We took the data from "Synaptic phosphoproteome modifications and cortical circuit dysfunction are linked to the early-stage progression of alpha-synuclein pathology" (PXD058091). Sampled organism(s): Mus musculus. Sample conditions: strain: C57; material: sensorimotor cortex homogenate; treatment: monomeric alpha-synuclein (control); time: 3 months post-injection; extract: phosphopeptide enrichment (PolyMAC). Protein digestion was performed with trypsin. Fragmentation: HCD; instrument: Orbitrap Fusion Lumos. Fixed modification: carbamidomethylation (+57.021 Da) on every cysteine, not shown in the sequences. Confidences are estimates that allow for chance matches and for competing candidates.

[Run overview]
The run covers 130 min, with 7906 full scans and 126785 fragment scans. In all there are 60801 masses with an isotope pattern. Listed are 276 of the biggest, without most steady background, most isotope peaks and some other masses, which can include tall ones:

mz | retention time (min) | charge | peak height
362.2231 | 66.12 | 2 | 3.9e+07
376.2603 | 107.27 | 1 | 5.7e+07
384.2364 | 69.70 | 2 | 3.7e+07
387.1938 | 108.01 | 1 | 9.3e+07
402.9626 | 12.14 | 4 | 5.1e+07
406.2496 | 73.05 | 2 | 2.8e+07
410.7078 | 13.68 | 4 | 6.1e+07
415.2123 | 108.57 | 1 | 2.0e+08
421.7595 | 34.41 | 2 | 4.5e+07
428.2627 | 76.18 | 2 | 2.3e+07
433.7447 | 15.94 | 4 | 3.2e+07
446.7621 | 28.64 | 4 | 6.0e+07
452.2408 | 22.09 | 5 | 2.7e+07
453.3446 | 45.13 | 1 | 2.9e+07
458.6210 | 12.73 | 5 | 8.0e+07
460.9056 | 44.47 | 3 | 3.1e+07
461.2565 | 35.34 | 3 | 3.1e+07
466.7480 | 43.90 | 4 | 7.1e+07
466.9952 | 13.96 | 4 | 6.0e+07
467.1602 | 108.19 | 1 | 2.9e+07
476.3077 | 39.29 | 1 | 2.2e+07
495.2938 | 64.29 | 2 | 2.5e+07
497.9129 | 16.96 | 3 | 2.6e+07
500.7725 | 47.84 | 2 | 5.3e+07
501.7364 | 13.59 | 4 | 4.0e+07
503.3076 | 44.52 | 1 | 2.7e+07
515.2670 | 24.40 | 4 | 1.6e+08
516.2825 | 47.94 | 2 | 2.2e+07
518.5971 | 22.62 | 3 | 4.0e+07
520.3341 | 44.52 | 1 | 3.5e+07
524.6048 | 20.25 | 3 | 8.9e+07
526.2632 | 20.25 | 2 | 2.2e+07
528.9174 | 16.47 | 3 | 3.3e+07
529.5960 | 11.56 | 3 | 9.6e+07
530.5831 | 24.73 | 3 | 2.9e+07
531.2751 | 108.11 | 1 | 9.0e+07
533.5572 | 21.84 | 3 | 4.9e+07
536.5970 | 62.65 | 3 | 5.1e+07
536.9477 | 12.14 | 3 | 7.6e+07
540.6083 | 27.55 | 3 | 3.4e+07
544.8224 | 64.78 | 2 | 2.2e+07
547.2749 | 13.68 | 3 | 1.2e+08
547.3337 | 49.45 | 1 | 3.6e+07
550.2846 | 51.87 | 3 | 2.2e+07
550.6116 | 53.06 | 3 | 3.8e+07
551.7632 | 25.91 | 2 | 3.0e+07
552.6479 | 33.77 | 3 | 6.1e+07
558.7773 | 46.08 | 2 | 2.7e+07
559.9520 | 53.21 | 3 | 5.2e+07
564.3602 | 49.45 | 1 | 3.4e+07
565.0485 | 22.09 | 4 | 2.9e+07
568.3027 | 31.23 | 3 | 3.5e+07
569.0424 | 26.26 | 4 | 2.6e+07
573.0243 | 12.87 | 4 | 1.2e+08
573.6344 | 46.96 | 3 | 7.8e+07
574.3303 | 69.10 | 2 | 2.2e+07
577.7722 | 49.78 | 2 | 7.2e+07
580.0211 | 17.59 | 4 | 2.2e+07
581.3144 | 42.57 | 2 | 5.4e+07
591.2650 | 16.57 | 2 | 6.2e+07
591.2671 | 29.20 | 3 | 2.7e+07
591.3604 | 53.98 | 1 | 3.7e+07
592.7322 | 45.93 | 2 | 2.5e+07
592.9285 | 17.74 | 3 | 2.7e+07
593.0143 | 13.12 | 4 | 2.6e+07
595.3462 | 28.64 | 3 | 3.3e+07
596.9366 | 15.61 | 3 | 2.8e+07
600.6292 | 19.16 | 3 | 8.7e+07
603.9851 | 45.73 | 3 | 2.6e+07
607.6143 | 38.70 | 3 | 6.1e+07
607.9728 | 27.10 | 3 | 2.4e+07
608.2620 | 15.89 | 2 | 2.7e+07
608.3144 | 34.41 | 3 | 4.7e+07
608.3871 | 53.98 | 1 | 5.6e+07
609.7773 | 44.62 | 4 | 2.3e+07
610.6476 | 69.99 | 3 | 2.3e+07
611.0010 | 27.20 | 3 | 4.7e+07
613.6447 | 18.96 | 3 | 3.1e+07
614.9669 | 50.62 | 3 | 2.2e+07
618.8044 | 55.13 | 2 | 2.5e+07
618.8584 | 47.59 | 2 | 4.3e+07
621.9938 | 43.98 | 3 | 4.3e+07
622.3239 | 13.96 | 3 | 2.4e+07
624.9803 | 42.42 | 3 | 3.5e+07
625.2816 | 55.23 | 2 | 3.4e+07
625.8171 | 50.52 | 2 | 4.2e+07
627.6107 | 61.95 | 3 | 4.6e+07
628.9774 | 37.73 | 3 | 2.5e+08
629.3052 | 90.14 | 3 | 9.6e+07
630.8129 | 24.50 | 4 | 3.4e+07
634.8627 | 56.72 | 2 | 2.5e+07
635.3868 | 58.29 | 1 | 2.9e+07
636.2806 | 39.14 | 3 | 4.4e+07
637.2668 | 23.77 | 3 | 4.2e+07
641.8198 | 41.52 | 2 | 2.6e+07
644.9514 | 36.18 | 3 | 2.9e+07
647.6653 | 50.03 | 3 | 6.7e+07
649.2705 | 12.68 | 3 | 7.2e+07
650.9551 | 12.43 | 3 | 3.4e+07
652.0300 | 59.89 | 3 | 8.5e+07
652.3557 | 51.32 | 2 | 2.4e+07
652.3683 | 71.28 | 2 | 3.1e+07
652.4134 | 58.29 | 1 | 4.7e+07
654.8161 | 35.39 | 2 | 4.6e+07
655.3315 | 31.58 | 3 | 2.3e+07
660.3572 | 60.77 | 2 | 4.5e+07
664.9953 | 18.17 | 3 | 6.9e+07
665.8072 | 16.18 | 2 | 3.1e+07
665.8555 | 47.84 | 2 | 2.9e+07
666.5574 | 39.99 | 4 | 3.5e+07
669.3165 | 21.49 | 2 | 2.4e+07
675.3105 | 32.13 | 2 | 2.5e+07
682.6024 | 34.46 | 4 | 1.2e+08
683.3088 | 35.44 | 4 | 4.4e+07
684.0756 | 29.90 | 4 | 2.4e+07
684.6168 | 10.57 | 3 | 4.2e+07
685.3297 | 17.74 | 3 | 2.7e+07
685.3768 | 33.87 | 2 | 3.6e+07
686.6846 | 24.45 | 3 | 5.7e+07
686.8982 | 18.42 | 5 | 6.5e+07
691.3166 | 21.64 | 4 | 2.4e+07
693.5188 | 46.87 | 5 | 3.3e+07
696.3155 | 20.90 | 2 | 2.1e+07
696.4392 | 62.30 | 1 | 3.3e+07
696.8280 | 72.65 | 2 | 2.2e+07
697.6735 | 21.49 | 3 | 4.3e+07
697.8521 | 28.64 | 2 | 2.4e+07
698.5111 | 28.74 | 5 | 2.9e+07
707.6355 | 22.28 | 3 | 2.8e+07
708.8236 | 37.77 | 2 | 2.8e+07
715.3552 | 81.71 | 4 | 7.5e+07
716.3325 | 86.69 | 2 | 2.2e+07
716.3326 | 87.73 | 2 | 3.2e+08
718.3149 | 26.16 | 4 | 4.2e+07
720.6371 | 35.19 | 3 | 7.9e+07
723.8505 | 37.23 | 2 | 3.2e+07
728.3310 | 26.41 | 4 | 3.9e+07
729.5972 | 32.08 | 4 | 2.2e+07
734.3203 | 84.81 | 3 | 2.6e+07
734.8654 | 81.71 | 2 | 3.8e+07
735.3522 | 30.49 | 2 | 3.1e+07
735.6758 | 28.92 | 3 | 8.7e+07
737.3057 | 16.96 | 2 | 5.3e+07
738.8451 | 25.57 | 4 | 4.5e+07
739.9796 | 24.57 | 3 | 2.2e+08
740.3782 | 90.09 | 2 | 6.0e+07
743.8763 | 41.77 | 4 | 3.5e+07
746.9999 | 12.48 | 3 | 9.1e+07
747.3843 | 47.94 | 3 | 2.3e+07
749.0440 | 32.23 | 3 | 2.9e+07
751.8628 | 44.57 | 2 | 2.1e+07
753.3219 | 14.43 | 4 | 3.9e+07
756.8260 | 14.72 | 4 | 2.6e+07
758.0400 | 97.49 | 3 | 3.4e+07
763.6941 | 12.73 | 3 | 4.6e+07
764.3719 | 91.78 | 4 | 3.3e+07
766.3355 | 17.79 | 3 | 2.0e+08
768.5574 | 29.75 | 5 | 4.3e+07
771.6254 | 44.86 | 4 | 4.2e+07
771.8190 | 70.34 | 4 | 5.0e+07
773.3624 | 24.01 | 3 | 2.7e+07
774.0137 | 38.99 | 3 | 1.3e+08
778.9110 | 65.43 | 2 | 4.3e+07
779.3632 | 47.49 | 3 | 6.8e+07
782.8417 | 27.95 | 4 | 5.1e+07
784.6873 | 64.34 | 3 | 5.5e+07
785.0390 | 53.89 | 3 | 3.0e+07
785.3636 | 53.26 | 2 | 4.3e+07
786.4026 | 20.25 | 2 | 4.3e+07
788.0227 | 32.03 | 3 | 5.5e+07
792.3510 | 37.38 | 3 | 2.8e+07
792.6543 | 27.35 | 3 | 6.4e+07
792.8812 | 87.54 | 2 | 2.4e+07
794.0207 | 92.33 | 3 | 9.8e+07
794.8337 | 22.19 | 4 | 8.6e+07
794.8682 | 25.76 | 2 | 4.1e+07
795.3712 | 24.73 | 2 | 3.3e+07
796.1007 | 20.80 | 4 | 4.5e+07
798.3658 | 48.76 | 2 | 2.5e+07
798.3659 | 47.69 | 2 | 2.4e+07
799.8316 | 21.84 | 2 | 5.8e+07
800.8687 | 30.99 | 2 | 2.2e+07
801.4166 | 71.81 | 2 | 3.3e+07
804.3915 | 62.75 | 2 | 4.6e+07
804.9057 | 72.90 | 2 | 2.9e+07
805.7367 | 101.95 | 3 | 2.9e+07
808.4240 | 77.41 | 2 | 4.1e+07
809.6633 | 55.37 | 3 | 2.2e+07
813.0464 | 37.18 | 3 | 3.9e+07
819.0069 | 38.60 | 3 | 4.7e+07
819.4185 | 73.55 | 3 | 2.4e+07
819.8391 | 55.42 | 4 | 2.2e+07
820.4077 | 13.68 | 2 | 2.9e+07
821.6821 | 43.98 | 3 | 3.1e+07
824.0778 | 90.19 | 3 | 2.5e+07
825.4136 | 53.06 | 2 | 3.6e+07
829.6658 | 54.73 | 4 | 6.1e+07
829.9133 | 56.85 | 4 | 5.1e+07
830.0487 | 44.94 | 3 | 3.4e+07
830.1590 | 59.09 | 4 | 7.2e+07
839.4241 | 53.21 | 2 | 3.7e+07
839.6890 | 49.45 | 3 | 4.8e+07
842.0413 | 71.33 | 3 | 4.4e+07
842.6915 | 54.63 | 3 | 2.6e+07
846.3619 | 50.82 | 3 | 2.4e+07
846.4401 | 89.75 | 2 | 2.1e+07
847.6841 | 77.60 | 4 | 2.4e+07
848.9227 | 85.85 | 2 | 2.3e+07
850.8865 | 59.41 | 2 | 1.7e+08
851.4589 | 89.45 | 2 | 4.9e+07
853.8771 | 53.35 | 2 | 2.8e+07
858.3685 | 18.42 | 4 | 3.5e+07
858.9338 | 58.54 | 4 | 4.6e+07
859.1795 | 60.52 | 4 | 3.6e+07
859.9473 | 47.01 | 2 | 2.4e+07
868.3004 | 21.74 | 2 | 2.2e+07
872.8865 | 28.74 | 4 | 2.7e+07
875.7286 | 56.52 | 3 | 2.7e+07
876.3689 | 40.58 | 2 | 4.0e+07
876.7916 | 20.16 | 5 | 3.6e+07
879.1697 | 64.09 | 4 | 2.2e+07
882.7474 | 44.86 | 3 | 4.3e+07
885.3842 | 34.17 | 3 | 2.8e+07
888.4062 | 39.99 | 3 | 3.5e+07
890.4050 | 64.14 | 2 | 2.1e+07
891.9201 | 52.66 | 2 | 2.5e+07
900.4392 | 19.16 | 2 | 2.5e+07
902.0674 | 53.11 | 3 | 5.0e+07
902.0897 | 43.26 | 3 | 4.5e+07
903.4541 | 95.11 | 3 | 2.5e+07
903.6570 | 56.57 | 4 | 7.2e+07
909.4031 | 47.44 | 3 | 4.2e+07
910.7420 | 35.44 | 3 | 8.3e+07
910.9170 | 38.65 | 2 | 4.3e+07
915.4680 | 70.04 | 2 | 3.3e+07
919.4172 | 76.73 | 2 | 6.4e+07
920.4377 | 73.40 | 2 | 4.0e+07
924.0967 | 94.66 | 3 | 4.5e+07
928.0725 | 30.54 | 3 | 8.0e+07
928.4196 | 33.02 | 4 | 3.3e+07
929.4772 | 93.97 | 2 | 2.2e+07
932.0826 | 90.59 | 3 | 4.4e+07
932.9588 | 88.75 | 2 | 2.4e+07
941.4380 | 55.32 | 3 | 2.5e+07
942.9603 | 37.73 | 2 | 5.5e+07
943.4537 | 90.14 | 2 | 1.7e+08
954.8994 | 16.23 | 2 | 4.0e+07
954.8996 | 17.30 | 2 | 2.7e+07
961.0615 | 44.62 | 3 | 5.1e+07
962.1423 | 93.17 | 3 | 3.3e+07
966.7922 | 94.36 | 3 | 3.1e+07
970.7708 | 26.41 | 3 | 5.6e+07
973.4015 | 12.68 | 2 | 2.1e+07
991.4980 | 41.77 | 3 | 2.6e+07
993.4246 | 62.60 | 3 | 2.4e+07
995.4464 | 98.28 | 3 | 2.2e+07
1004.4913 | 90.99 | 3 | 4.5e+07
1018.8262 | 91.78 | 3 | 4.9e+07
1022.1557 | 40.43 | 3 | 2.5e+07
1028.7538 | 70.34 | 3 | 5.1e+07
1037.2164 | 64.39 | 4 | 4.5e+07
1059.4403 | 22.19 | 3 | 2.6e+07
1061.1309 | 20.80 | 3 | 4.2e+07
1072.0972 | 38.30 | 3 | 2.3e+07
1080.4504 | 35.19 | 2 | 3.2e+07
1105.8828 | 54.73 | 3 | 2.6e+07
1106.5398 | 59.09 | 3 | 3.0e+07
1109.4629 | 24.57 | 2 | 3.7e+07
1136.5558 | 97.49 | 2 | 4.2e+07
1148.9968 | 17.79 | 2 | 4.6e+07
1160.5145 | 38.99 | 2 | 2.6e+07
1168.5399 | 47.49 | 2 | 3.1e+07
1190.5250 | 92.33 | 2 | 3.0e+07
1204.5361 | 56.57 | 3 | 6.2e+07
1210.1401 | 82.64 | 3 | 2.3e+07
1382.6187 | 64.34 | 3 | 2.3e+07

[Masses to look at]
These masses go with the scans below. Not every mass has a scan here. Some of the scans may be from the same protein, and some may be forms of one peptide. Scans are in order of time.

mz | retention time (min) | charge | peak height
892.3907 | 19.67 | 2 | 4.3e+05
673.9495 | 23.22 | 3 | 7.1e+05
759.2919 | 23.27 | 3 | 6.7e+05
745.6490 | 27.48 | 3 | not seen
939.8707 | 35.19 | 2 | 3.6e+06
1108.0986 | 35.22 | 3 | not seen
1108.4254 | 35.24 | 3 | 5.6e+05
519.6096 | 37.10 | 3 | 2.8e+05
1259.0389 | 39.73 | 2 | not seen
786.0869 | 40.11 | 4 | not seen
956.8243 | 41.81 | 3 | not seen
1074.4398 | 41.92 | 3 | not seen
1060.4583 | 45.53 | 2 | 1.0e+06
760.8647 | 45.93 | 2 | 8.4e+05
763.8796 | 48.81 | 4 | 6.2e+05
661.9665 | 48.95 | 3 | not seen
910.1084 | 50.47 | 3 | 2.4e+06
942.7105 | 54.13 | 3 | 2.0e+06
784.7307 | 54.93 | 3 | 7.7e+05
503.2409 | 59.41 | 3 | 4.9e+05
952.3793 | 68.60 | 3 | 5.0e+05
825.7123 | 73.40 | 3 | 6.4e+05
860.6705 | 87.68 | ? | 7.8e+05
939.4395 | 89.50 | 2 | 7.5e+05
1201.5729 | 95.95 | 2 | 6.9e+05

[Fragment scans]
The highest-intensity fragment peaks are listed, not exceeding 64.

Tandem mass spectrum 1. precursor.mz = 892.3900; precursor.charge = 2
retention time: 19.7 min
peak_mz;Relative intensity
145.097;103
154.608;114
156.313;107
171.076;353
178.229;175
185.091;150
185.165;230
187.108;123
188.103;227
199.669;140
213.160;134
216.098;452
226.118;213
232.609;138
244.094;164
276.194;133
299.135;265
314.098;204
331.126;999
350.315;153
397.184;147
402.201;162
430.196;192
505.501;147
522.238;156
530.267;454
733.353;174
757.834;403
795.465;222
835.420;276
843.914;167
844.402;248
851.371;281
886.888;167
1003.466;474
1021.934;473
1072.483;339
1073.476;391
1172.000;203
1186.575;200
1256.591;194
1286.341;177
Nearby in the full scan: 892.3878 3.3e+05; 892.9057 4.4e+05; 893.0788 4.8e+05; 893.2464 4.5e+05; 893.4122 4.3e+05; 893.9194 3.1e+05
Sequence: SQDVAIS[Phospho]PQQQQCSK (high)
Ion assignments:
188.103 a2
216.098 b2
314.098 b3-NH3
331.126 b3
402.201 a4
430.196 b4
522.238 y4
1003.466 y8
1072.483 y9-H3PO4
1256.591 y11-H3PO4

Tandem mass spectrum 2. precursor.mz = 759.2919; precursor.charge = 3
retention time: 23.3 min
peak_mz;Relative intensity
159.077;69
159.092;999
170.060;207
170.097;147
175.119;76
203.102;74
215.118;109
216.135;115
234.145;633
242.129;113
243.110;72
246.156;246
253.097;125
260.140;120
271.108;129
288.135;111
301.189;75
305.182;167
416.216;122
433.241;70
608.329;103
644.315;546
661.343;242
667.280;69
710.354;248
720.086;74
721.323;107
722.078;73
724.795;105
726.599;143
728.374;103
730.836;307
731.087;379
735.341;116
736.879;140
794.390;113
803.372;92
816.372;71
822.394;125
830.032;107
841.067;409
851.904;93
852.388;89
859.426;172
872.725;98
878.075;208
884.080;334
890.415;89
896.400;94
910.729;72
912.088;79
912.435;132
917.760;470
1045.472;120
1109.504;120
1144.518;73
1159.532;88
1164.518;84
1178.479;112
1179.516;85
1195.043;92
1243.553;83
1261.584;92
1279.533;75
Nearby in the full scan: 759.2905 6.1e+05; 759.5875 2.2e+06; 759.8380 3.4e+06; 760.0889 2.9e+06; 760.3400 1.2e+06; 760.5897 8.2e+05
Sequence: KT[Phospho]S[Phospho]FDENDSEELEDKDSK (very low); else KT[Phospho]SFDENDS[Phospho]EELEDKDSK (very low); else KTS[Phospho]FDENDS[Phospho]EELEDKDSK (very low)
Ion assignments, taking the likeliest candidate:
216.135 y2-H2O
234.145 y2
288.135 y5-NH3++
721.323 y6
1179.516 y10

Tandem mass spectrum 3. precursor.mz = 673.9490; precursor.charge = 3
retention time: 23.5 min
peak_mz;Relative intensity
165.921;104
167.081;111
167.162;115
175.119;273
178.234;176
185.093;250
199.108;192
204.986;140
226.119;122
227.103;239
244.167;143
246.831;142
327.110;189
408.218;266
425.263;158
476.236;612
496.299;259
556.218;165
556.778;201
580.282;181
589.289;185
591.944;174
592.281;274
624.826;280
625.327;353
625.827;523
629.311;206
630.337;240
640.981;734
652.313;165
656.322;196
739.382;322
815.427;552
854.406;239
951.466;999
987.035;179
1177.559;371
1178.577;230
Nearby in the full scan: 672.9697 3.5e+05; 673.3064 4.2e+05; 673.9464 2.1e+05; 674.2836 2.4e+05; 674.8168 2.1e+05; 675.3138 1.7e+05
Sequence: STS[Phospho]PCQTPEPDNEAHIR with an M+1 precursor (low); else S[Phospho]TSPCQTPEPDNEAHIR with an M+1 precursor (very low); else ST[Phospho]SPCQTPEPDNEAHIR with an M+1 precursor (very low); else STSPCQT[Phospho]PEPDNEAHIR with an M+1 precursor (very low)
Ion assignments, taking the likeliest candidate:
175.119 y1
425.263 y3
476.236 y8++
496.299 y4
580.282 y10-H2O++
589.289 y10++
739.382 y6
854.406 y7
951.466 y8
1177.559 y10

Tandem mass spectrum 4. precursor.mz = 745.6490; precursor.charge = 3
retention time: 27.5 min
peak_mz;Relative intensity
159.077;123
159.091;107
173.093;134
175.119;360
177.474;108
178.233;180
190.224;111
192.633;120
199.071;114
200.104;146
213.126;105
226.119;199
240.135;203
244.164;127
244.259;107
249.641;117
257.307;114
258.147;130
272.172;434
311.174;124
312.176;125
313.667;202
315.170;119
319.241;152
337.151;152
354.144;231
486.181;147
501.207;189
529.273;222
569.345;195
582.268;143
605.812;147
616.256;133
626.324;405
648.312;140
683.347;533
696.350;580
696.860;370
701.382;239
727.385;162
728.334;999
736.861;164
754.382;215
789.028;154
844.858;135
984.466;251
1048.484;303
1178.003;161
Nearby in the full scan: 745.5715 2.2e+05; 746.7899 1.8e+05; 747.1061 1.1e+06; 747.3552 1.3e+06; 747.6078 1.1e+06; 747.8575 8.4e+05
Sequence: GAASGPSAAEEAGS[Phospho]EEAGPAGEPR (low); else GAASGPS[Phospho]AAEEAGSEEAGPAGEPR (very low); else GAAS[Phospho]GPSAAEEAGSEEAGPAGEPR (very low)
Ion assignments, taking the likeliest candidate:
175.119 y1
200.104 b3
226.119 int. AGP
272.172 y2
313.667 y6++
529.273 y5
626.324 y6
683.347 y7
754.382 y8

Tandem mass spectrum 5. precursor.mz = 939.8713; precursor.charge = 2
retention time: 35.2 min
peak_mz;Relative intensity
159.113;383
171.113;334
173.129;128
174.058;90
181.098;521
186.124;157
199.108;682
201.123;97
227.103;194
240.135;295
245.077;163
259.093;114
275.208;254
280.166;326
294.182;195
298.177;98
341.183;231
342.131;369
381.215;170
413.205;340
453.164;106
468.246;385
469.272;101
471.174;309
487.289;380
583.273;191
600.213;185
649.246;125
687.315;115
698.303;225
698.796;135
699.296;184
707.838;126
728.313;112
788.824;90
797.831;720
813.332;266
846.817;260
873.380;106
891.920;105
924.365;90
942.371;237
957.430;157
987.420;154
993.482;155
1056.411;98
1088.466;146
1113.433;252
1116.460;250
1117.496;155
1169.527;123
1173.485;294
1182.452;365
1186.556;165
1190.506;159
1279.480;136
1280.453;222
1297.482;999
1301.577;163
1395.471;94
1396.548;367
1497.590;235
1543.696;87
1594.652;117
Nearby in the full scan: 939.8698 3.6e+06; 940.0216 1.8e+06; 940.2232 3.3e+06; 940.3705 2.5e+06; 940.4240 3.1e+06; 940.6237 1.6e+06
Sequence: SVPTVDS[Phospho]GNEDDDSSFK (very high)
Ion assignments:
159.113 a2
171.113 int. PT-CO
173.129 int. TV-CO
181.098 int. PT-H2O
199.108 int. PT
201.123 int. TV
245.077 int. ED
280.166 int. VPT-H2O
294.182 y2
298.177 int. VPT
381.215 y3
413.205 int. PTVD
468.246 y4
583.273 y5
649.246 y12-H3PO4++
698.303 y6
797.831 y15-H3PO4++
813.332 y7
846.817 y15++
924.365 y8-H2O
942.371 y8
1056.411 y9
1113.433 y10
1182.452 y11-H3PO4
1280.453 y11
1297.482 y12-H3PO4
1395.471 y12
1396.548 y13-H3PO4
1497.590 y14-H3PO4
1594.652 y15-H3PO4

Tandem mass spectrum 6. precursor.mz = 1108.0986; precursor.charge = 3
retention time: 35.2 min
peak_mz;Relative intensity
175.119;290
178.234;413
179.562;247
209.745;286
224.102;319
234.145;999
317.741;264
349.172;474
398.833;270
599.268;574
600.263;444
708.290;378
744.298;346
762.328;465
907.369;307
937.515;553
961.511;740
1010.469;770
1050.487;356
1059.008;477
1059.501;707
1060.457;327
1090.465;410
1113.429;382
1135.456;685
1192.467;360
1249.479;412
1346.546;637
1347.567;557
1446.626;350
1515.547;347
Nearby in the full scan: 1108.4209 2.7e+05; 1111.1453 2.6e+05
Sequence: GYGHGQGSYSSYSNSYNS[Phospho]PGGGGGSDYSYDSK (low); else GYGHGQGSYSS[Phospho]YSNSYNSPGGGGGSDYSYDSK (very low); else GYGHGQGSYSSYSNS[Phospho]YNSPGGGGGSDYSYDSK (very low); else GYGHGQGSYSSYS[Phospho]NSYNSPGGGGGSDYSYDSK (very low)
Ion assignments, taking the likeliest candidate:
234.145 y2
349.172 y3
599.268 y5
708.290 y15-H3PO4++
744.298 b8
762.328 y6
907.369 b9
1135.456 y11
1192.467 y12
1249.479 y13
1346.546 y14

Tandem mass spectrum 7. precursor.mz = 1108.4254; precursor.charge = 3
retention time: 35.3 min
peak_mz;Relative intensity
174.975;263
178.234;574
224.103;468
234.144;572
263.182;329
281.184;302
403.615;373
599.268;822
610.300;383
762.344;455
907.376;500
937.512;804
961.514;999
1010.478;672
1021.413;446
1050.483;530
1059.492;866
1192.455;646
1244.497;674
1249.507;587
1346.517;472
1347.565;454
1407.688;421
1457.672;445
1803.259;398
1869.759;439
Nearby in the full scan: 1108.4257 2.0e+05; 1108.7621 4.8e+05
Sequence: GYGHGQGSYSSYSNSYNS[Phospho]PGGGGGSDYSYDSK with an M+1 precursor (low); else GYGHGQGSYSSYSNS[Phospho]YNSPGGGGGSDYSYDSK with an M+1 precursor (very low); else GYGHGQGSYSSYSNSY[Phospho]NSPGGGGGSDYSYDSK with an M+1 precursor (very low); else GYGHGQGSYSSYS[Phospho]NSYNSPGGGGGSDYSYDSK with an M+1 precursor (very low)
Ion assignments, taking the likeliest candidate:
234.144 y2
599.268 y5
762.344 y6
907.376 b9
1021.413 y9
1192.455 y12
1244.497 b12
1249.507 y13

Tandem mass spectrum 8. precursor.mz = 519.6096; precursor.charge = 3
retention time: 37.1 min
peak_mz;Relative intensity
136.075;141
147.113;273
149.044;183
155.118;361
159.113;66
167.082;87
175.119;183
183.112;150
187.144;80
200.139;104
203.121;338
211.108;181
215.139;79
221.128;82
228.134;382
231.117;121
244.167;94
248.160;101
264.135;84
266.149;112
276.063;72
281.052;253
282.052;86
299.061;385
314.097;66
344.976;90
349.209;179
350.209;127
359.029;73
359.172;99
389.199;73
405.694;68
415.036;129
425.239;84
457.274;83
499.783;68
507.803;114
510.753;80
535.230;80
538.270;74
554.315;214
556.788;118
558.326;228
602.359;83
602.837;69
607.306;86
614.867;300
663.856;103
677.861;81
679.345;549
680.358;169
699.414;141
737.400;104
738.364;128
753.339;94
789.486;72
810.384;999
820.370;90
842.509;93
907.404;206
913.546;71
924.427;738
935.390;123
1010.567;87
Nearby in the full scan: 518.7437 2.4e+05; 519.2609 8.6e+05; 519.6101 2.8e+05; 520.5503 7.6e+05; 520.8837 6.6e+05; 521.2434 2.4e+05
Sequence: VMLTTAGGTKGT[Phospho]VIK (low); else VMLTTAGGT[Phospho]KGTVIK (very low)
Ion assignments, taking the likeliest candidate:
147.113 y1
203.121 a2
231.117 b2
457.274 y10-H3PO4++
507.803 y11-H3PO4++
556.788 y11++
558.326 y12-H3PO4++
607.306 y12++
614.867 y13-H3PO4++
663.856 y13++
842.509 y9-H3PO4
913.546 y10-H3PO4
Further peaks fit a co-eluting peptide: INMCGLTTK (2+, m/z 519.26): b2 228.134, y2 248.160, y3 349.209, b3 359.172, y6 679.345, y7 810.384, y8 924.427

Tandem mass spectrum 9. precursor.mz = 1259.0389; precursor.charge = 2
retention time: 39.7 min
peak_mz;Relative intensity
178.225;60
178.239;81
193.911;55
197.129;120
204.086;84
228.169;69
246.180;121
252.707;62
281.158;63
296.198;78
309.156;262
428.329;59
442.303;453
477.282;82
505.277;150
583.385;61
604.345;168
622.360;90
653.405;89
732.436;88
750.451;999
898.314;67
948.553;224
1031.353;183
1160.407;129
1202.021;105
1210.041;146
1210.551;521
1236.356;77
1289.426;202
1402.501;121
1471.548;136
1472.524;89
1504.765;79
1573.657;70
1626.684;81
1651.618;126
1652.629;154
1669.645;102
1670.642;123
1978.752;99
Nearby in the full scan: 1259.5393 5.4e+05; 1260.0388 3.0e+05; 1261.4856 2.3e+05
Sequence: SNSQCDSHDEEIS[Phospho]PTPPNPVVK (high)
Ion assignments:
197.129 int. PV
228.169 y2-H2O
246.180 y2
296.198 int. PVV
309.156 int. PPN
442.303 y4
505.277 int. PPNPV
604.345 int. PPNPVV
653.405 y6
750.451 y7
898.314 b8-H2O
948.553 y9
1031.353 b9
1160.407 b10
1210.041 p-H3PO4++
1289.426 b11
1402.501 b12
1471.548 b13-H3PO4
1669.645 b15-H3PO4
1670.642 b15-H3PO4 M+1

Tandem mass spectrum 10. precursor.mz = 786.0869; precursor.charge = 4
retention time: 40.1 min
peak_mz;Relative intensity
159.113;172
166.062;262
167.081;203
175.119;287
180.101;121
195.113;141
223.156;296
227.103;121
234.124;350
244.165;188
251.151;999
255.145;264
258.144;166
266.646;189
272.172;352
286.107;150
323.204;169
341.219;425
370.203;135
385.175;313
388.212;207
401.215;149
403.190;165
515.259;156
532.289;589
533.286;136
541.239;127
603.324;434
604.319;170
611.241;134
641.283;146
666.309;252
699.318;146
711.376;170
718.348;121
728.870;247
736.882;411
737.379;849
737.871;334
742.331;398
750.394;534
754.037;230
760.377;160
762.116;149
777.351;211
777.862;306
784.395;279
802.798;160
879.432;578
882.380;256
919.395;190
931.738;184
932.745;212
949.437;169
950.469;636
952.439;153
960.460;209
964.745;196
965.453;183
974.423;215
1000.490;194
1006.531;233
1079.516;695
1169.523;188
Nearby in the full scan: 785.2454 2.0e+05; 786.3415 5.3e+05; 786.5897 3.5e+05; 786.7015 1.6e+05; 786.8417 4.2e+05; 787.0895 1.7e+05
Sequence: LHHYDERSDGESDS[Phospho]PEKEAEFAPYPR (low); else LHHYDERSDGES[Phospho]DSPEKEAEFAPYPR (very low); else LHHYDERS[Phospho]DGESDSPEKEAEFAPYPR (very low)
Ion assignments, taking the likeliest candidate:
175.119 y1
223.156 a2
227.103 int. PE
251.151 b2
255.145 y2-NH3
258.144 int. EK
266.646 y4++
272.172 y2
370.203 b3-H2O
385.175 b9+++
388.212 b3
515.259 y4-NH3
532.289 y4
603.324 y5
604.319 y10++
666.309 b5
750.394 y6
879.432 y7
950.469 y8
1079.516 y9

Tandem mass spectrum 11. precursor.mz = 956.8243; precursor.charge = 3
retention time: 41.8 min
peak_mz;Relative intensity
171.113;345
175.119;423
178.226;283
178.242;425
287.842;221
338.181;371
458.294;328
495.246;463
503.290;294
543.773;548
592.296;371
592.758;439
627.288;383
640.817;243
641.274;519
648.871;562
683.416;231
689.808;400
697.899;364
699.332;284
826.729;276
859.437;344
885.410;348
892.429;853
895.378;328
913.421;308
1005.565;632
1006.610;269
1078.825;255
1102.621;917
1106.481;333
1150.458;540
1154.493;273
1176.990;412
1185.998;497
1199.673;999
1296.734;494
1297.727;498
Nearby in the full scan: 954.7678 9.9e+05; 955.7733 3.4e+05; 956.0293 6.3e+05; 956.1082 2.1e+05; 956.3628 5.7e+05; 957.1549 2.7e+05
Sequence: VISHDRDS[Phospho]PPPPPPPPPPPQPQPTLK (moderate); else VIS[Phospho]HDRDSPPPPPPPPPPPQPQPTLK (very low)
Ion assignments, taking the likeliest candidate:
338.181 int. ISH
458.294 y4
495.246 b9-H3PO4++
503.290 y9++
543.773 b10-H3PO4++
592.296 b11-H3PO4++
592.758 b10++
640.817 b12-H3PO4++
641.274 b11++
648.871 y12++
683.416 y6
689.808 b12++
892.429 b8-H3PO4
1005.565 y9
1102.621 y10
1199.673 y11
1296.734 y12
1297.727 y12 M+1

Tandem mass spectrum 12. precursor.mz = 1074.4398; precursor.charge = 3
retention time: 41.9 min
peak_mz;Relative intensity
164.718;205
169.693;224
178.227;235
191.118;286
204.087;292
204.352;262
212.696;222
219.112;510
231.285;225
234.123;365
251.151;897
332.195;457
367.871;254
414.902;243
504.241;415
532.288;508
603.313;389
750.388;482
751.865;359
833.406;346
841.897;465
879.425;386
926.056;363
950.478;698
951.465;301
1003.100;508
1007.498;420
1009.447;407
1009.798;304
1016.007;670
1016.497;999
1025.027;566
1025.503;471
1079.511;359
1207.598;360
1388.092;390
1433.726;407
Sequence: LHHYDERS[Phospho]DGESDS[Phospho]PEKEAEFAPYPR (low); else LHHYDERSDGES[Phospho]DS[Phospho]PEKEAEFAPYPR (very low); else LHHYDERS[Phospho]DGES[Phospho]DSPEKEAEFAPYPR (very low)
Ion assignments, taking the likeliest candidate:
251.151 b2
532.288 y4
603.313 y5
750.388 y6
751.865 y13-H3PO4++
879.425 y7
950.478 y8
1079.511 y9
1207.598 y10
1433.726 y12

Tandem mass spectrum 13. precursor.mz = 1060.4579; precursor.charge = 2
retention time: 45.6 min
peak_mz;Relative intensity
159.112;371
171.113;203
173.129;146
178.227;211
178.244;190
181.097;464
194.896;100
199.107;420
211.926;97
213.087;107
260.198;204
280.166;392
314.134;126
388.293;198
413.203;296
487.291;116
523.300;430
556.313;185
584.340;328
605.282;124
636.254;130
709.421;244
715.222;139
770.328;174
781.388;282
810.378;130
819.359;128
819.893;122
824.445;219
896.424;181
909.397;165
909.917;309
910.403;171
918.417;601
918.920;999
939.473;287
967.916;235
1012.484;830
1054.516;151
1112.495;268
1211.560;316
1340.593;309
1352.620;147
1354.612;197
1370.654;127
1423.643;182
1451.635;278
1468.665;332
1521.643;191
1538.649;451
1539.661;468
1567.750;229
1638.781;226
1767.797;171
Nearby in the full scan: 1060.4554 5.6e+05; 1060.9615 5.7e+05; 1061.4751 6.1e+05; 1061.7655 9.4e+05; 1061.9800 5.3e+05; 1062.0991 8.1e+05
Relative to scan 5, this peptide measures about 241.17 Da heavier. Shifted by that mass: that scan's y4 to 709.421 (y6 here), y5 to 824.445 (y7 here), y6 to 939.473 (y8 here), y7 to 1054.516 (y9 here), y10 to 1354.612 (y12 here).
Sequence: SVPTVDS[Phospho]GNEDDDSSFKIK (very high)
Ion assignments:
159.112 a2
260.198 y2
388.293 y3
413.203 int. PTVD
709.421 y6
819.359 y15-H3PO4++
824.445 y7
918.417 y17-H3PO4++
918.920 y17-H3PO4++ M+1
939.473 y8
1054.516 y9
1354.612 y12
1423.643 y13-H3PO4
1538.649 y14-H3PO4
1539.661 y14-H3PO4 M+1

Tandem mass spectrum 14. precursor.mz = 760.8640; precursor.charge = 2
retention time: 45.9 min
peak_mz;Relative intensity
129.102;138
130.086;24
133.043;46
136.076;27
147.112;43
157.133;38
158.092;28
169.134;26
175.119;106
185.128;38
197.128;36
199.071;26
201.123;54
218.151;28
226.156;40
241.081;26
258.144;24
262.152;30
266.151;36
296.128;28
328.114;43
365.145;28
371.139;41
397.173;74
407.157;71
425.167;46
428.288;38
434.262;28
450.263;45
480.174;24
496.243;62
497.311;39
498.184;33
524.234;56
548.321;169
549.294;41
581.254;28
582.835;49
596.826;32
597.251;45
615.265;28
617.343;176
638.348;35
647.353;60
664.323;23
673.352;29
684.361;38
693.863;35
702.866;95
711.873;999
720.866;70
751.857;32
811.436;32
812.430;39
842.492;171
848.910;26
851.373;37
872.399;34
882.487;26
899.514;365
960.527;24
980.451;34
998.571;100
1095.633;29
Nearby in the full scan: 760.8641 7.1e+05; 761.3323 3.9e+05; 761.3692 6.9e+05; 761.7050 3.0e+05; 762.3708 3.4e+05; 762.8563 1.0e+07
Sequence: [Acetyl]-SES[Phospho]PVGPKPTMLR (very high)
Ion assignments:
158.092 y1-NH3
169.134 int. PV-CO
175.119 y1
197.128 int. PV
226.156 int. PK
241.081 b2-H2O
328.114 b3-H3PO4
425.167 b4-H3PO4
450.263 y8++
524.234 b5-H3PO4
548.321 y10++
581.254 b6-H3PO4
582.835 y11-H3PO4++
617.343 y5
647.353 y12-H3PO4++
711.873 p-H3PO4++
751.857 p-H2O++
842.492 y7
882.487 y8-NH3
899.514 y8
1095.633 y10

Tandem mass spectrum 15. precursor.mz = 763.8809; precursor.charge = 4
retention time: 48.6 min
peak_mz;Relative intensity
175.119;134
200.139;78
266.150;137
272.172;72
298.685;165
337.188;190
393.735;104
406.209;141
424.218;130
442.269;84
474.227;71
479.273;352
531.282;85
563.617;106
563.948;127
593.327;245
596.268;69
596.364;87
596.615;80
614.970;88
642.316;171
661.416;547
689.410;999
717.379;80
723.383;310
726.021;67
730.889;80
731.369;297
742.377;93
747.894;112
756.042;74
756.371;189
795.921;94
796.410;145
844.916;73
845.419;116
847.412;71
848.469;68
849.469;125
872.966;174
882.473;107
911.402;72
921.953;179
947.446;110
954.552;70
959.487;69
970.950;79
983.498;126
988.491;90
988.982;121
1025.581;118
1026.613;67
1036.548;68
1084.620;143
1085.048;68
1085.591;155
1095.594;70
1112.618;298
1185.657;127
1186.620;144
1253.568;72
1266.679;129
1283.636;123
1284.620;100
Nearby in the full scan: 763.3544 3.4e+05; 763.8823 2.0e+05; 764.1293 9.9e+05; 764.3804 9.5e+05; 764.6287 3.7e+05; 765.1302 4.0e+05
Sequence: RAPPGPLPPAASPGPPAAS[Phospho]PPAAPSS[Phospho]PRAPR (moderate); else RAPPGPLPPAASPGPPAAS[Phospho]PPAAPS[Phospho]SPRAPR (very low)
Ion assignments, taking the likeliest candidate:
175.119 y1
266.150 int. APP
272.172 y2
298.685 y5++
337.188 int. PPAA
393.735 b8++
424.218 int. PPAAS
474.227 y8++
479.273 b5
593.327 y12-H3PO4++
596.268 y17+++
596.364 y5
642.316 y12++
661.416 a7
689.410 b7
844.916 y17-H3PO4++
845.419 y17-H3PO4++ M+1
849.469 y8-H3PO4
921.953 y19-H3PO4++
947.446 y8
954.552 b10
970.950 y19++
1025.581 b11
1084.620 a12
1085.048 y23-H3PO4++
1095.594 b12-NH3
1112.618 b12
1185.657 y12-H3PO4
1283.636 y12

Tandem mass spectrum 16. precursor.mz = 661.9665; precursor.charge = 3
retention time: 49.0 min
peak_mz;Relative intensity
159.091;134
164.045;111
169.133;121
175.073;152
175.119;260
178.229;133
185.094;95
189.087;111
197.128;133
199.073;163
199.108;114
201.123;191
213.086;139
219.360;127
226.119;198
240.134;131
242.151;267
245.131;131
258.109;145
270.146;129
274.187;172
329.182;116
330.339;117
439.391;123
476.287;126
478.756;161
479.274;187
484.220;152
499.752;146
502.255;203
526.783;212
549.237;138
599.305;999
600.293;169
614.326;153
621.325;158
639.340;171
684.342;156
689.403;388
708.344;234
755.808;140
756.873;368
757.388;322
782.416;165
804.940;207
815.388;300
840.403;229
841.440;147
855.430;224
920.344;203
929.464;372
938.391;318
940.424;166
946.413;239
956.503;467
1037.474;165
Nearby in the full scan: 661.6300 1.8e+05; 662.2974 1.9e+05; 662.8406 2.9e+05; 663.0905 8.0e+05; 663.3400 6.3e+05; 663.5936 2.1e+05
Sequence: SSPKS[Phospho]EIEVMSEPPEEK with an M+1 precursor (very low); else SS[Phospho]PKSEIEVMSEPPEEK with an M+1 precursor (very low); else S[Phospho]SPKSEIEVMSEPPEEK with an M+1 precursor (very low)
Ion assignments, taking the likeliest candidate:
175.073 b2
502.255 y4
599.305 y5
815.388 y7
840.403 b8-H3PO4
938.391 b8
946.413 y8
1037.474 b9

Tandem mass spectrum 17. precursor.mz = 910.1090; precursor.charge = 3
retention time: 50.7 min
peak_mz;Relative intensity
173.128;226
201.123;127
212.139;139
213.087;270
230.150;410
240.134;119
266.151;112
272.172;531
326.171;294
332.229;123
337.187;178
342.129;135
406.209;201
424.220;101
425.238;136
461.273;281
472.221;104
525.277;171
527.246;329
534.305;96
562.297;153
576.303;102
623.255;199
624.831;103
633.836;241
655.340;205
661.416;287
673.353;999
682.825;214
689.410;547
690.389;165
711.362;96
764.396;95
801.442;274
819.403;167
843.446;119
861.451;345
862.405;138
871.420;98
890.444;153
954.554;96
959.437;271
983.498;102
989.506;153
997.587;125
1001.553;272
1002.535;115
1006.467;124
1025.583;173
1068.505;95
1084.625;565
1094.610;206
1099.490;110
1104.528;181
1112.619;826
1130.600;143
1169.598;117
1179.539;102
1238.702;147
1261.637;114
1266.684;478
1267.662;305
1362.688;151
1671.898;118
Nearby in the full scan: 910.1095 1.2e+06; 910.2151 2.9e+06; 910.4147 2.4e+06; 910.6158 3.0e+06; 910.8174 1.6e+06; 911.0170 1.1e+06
Sequence: RAPPGPLPPAASPGPPAAS[Phospho]PPAAPSS[Phospho]PR (high)
Ion assignments:
240.134 int. PAA
266.151 int. APP
272.172 y2
337.187 int. PPAA
424.220 int. PPAAS
525.277 y5-H3PO4
623.255 y5
661.416 a7
682.825 y14-H3PO4++
689.410 b7
861.451 y9-H3PO4
954.554 b10
959.437 y9
1025.583 b11
1084.625 a12
1094.610 b12-H2O
1099.490 y11-H3PO4
1112.619 b12
1238.702 a14
1266.684 b14
1671.898 b19-H3PO4

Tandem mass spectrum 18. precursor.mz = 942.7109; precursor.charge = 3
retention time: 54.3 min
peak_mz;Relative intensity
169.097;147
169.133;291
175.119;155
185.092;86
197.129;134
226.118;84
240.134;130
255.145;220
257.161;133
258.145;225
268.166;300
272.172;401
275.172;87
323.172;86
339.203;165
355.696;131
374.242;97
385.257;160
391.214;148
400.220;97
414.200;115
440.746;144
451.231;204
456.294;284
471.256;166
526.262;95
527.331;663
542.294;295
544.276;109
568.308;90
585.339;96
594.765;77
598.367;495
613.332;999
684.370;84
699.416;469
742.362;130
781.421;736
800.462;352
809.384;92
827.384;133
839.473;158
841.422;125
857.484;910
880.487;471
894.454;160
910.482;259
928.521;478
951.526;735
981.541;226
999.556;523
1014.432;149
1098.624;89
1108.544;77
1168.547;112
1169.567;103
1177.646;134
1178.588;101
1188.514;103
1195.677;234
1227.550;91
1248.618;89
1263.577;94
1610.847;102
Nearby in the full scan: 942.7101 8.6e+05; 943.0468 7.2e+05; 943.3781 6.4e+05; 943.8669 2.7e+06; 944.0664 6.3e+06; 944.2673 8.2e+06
Sequence: [Acetyl]-AS[Phospho]PSCFHSEDEDSLKGCEMYVQK (very low); else [Acetyl]-ASPSCFHSEDEDS[Phospho]LKGCEMYVQK (very low); else [Acetyl]-ASPS[Phospho]CFHSEDEDSLKGCEMYVQK (very low); else [Acetyl]-ASPSCFHS[Phospho]EDEDSLKGCEMYVQK (very low)
Ion assignments, taking the likeliest candidate:
257.161 y2-H2O
258.145 y2-NH3
275.172 y2
374.242 y3
1014.432 y8

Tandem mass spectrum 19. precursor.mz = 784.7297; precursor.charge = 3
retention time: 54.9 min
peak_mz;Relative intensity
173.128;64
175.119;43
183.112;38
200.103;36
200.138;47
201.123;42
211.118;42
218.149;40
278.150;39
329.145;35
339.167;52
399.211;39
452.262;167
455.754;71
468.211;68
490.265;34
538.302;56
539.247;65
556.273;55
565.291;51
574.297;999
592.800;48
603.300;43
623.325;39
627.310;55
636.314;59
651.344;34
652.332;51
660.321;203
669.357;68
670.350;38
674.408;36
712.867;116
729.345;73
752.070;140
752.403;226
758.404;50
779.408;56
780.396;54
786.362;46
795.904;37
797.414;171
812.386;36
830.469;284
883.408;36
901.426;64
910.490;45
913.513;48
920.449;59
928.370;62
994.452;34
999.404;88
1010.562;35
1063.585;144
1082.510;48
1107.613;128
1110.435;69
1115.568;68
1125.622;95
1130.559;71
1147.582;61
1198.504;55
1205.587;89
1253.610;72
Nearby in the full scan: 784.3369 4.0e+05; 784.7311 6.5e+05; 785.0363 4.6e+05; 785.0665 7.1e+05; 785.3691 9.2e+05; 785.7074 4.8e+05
Sequence: ARPRPLPDEDPPT[Phospho]PSIASLSR (high)
Ion assignments:
173.128 int. SI-CO
175.119 y1
183.112 int. SI-H2O
201.123 int. SI
211.118 b2-NH3
452.262 b8++
565.291 b10-H2O++
574.297 b10++
603.300 y11++
674.408 b6-NH3
712.867 b13-H3PO4++
752.070 p-H3PO4+++
752.403 p-H3PO4+++ M+1
830.469 y8
901.426 b16-H2O++
913.513 y9-H3PO4
994.452 y9-NH3
1010.562 y10-H3PO4
1107.613 y11-H3PO4
1130.559 b10-NH3
1147.582 b10
1205.587 y11

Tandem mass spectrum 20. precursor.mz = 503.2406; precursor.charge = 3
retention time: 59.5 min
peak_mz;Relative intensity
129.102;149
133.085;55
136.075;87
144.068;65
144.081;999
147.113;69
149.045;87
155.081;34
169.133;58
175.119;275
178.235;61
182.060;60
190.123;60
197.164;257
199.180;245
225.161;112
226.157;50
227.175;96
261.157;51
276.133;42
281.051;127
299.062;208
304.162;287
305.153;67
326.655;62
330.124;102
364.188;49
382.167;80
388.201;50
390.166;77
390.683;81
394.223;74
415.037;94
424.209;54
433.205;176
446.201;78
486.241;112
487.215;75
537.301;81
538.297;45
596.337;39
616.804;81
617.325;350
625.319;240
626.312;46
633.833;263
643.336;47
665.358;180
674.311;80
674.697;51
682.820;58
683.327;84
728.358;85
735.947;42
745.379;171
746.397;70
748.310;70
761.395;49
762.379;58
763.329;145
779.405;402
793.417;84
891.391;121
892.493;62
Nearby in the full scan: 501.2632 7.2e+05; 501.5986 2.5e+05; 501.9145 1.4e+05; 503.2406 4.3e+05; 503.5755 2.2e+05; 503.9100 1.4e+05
Sequence: IGGDGAEYGAEALER (high)
Ion assignments:
136.075 immonium Y
144.068 y2-NH3++
175.119 y1
304.162 y2
364.188 y7-H2O++
382.167 b5-H2O
617.325 y5
728.358 y7-NH3
745.379 y7
763.329 b8
891.391 b10

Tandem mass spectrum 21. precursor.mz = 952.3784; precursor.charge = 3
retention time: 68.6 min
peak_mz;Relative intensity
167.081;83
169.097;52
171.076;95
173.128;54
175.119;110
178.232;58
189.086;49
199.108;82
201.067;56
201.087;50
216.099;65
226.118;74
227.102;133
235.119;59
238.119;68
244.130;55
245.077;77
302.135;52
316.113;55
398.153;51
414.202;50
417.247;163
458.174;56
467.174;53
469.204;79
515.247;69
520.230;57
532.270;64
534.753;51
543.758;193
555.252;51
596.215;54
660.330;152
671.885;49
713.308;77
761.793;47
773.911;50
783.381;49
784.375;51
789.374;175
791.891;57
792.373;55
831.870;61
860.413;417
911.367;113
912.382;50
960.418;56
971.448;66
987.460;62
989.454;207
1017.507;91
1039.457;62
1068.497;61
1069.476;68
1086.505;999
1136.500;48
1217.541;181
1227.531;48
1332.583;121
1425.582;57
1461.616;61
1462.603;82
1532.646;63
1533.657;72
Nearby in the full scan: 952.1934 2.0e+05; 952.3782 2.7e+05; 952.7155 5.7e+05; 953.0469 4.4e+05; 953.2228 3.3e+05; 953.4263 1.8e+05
Sequence: QSMS[Phospho]SQS[Phospho]LDKAAEDMPEAEQDLER (very low); else QSMSS[Phospho]QS[Phospho]LDKAAEDMPEAEQDLER (very low); else QSMS[Phospho]S[Phospho]QSLDKAAEDMPEAEQDLER (very low); else QS[Phospho]MSSQS[Phospho]LDKAAEDMPEAEQDLER (very low)
Ion assignments, taking the likeliest candidate:
175.119 y1
199.108 int. PE-CO
201.087 int. AE
216.099 b2
227.102 int. PE
244.130 int. DK
245.077 int. ED
316.113 int. AED
417.247 y3
515.247 y4-NH3
532.270 y4
534.753 y9-H2O++
543.758 y9++
660.330 y5
789.374 y6
860.413 y7
971.448 y8-H2O
989.454 y8
1068.497 y9-H2O
1069.476 y9-NH3
1086.505 y9
1217.541 y10
1332.583 y11
1425.582 b13-H3PO4
1461.616 y12
1532.646 y13
1533.657 y13 M+1

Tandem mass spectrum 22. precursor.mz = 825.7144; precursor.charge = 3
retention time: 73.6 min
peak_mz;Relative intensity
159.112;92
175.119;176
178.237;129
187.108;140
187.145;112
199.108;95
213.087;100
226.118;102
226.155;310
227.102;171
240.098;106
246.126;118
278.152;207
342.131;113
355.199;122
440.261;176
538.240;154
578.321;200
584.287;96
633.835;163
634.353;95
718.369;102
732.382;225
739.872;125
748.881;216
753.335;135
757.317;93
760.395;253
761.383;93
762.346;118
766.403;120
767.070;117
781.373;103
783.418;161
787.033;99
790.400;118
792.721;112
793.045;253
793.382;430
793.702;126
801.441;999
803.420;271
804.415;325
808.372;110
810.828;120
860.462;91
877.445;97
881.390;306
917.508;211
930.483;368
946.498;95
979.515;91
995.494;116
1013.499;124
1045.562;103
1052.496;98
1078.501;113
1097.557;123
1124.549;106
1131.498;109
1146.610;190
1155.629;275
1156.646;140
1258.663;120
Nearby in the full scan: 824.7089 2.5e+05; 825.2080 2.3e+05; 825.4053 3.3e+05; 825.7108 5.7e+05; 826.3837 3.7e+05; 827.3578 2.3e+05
Sequence: TIRS[Phospho]PYT[Phospho]PDEPKEPIWVMR (high)
Ion assignments:
175.119 y1
187.145 a2
342.131 int. PDE
355.199 int. EPK
440.261 b4-H3PO4
538.240 b4
578.321 y9++
633.835 y10-H2O++
739.872 y12-H2O++
748.881 y12++
790.400 y13-H3PO4++
793.045 p-H3PO4+++
793.382 p-H3PO4+++ M+1
801.441 y6
881.390 b7-H3PO4
930.483 y7
1155.629 y9

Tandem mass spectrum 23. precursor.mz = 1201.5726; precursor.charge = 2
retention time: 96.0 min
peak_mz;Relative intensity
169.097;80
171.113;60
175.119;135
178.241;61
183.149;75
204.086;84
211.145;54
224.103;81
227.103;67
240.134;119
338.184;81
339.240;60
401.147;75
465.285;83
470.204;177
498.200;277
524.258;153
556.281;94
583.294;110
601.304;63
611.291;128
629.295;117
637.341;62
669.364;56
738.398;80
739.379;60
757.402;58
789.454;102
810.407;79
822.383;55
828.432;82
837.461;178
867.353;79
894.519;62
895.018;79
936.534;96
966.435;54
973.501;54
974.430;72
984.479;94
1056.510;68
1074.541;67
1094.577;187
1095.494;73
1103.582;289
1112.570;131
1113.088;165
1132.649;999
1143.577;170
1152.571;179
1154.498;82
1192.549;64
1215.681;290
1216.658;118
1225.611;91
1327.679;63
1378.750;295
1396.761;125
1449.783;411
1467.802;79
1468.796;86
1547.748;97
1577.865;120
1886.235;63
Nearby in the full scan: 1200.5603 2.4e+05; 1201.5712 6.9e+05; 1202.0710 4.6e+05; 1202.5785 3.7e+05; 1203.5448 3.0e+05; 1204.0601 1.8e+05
Sequence: EYGS[Phospho]PLKAYT[Phospho]PVVVTLWYR (very high)
Ion assignments:
175.119 y1
183.149 int. PL-CO
211.145 int. PL
338.184 y2
339.240 int. PLK
524.258 y3
629.295 b6-H3PO4
637.341 y4
738.398 y5
757.402 b7-H3PO4
789.454 y13-H3PO4++
828.432 b8-H3PO4
837.461 y6
894.519 y15-H3PO4++
895.018 y15-H3PO4++ M+1
936.534 y7
1132.649 y9
1152.571 p-H3PO4++
1192.549 p-H2O++
1215.681 y10-H3PO4
1378.750 y11-H3PO4
1449.783 y12-H3PO4
1547.748 y12
1577.865 y13-H3PO4

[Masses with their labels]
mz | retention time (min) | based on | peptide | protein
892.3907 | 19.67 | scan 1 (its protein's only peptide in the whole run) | SQDVAIS[Phospho]PQQQQCSK | Edc3 (rests on one peptide)
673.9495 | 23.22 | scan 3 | STS[Phospho]PCQTPEPDNEAHIR with an M+1 precursor (site uncertain) | Usp20
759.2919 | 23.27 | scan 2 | KT[Phospho]S[Phospho]FDENDSEELEDKDSK (only a guess) | Eif5b, if the peptide is right
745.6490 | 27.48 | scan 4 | GAASGPSAAEEAGS[Phospho]EEAGPAGEPR (site uncertain) | Hcn2
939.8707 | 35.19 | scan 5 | SVPTVDS[Phospho]GNEDDDSSFK | Eif5b
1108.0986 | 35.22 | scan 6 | GYGHGQGSYSSYSNSYNS[Phospho]PGGGGGSDYSYDSK (uncertain) | Ilf3, if the peptide is right
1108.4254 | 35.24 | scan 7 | GYGHGQGSYSSYSNSYNS[Phospho]PGGGGGSDYSYDSK with an M+1 precursor (only a guess) | Ilf3, if the peptide is right
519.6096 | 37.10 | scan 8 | VMLTTAGGTKGT[Phospho]VIK (site uncertain) | Myo6
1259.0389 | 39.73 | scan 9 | SNSQCDSHDEEIS[Phospho]PTPPNPVVK | Prkar1b
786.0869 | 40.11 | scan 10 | LHHYDERSDGESDS[Phospho]PEKEAEFAPYPR (site uncertain) | Apba1
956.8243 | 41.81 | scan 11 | VISHDRDS[Phospho]PPPPPPPPPPPQPQPTLK (site uncertain) | Virma
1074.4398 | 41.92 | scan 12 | LHHYDERS[Phospho]DGESDS[Phospho]PEKEAEFAPYPR (site uncertain) | Apba1
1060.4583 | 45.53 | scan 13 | SVPTVDS[Phospho]GNEDDDSSFKIK | Eif5b
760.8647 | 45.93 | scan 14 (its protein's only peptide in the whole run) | [Acetyl]-SES[Phospho]PVGPKPTMLR | Tns3 (rests on one peptide)
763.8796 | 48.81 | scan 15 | RAPPGPLPPAASPGPPAAS[Phospho]PPAAPSS[Phospho]PRAPR (site uncertain) | Hcn2
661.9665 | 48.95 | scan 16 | SSPKS[Phospho]EIEVMSEPPEEK with an M+1 precursor (only a guess) | Srgap2, if the peptide is right
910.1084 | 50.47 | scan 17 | RAPPGPLPPAASPGPPAAS[Phospho]PPAAPSS[Phospho]PR | Hcn2
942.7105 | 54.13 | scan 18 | [Acetyl]-AS[Phospho]PSCFHSEDEDSLKGCEMYVQK (only a guess) | Prkar1b, if the peptide is right
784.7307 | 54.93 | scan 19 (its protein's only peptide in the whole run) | ARPRPLPDEDPPT[Phospho]PSIASLSR | Cckbr (rests on one peptide)
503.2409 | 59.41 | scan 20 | IGGDGAEYGAEALER | a variant or close relative of Globin domain-containing protein (Q9CY10)
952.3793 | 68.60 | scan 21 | QSMS[Phospho]SQS[Phospho]LDKAAEDMPEAEQDLER (site uncertain) | Apba1
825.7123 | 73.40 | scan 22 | TIRS[Phospho]PYT[Phospho]PDEPKEPIWVMR | Apba1
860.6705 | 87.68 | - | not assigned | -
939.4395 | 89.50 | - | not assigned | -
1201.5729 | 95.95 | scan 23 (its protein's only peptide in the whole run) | EYGS[Phospho]PLKAYT[Phospho]PVVVTLWYR | Cdk11b (rests on one peptide)

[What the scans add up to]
- Scans 4, 15 and 17: 3 peptides of Potassium/sodium hyperpolarization-activated cyclic nucleotide-gated channel 2 (Hcn2, O88703). These scans cover residues 106-129 and 732-762 of its 863 residues.
- Scans 5 and 13: 2 peptides of Eukaryotic translation initiation factor 5B (Eif5b, Q05D44). These scans cover residues 209-227 of its 1216 residues. Scan 2 may belong here too.
- Scans 10, 12, 21 and 22: 3 peptides of Amyloid-beta A4 precursor protein-binding family A member 1 (Apba1, B2RUJ5). These scans cover residues 239-264, 283-306 and 369-387 of its 842 residues.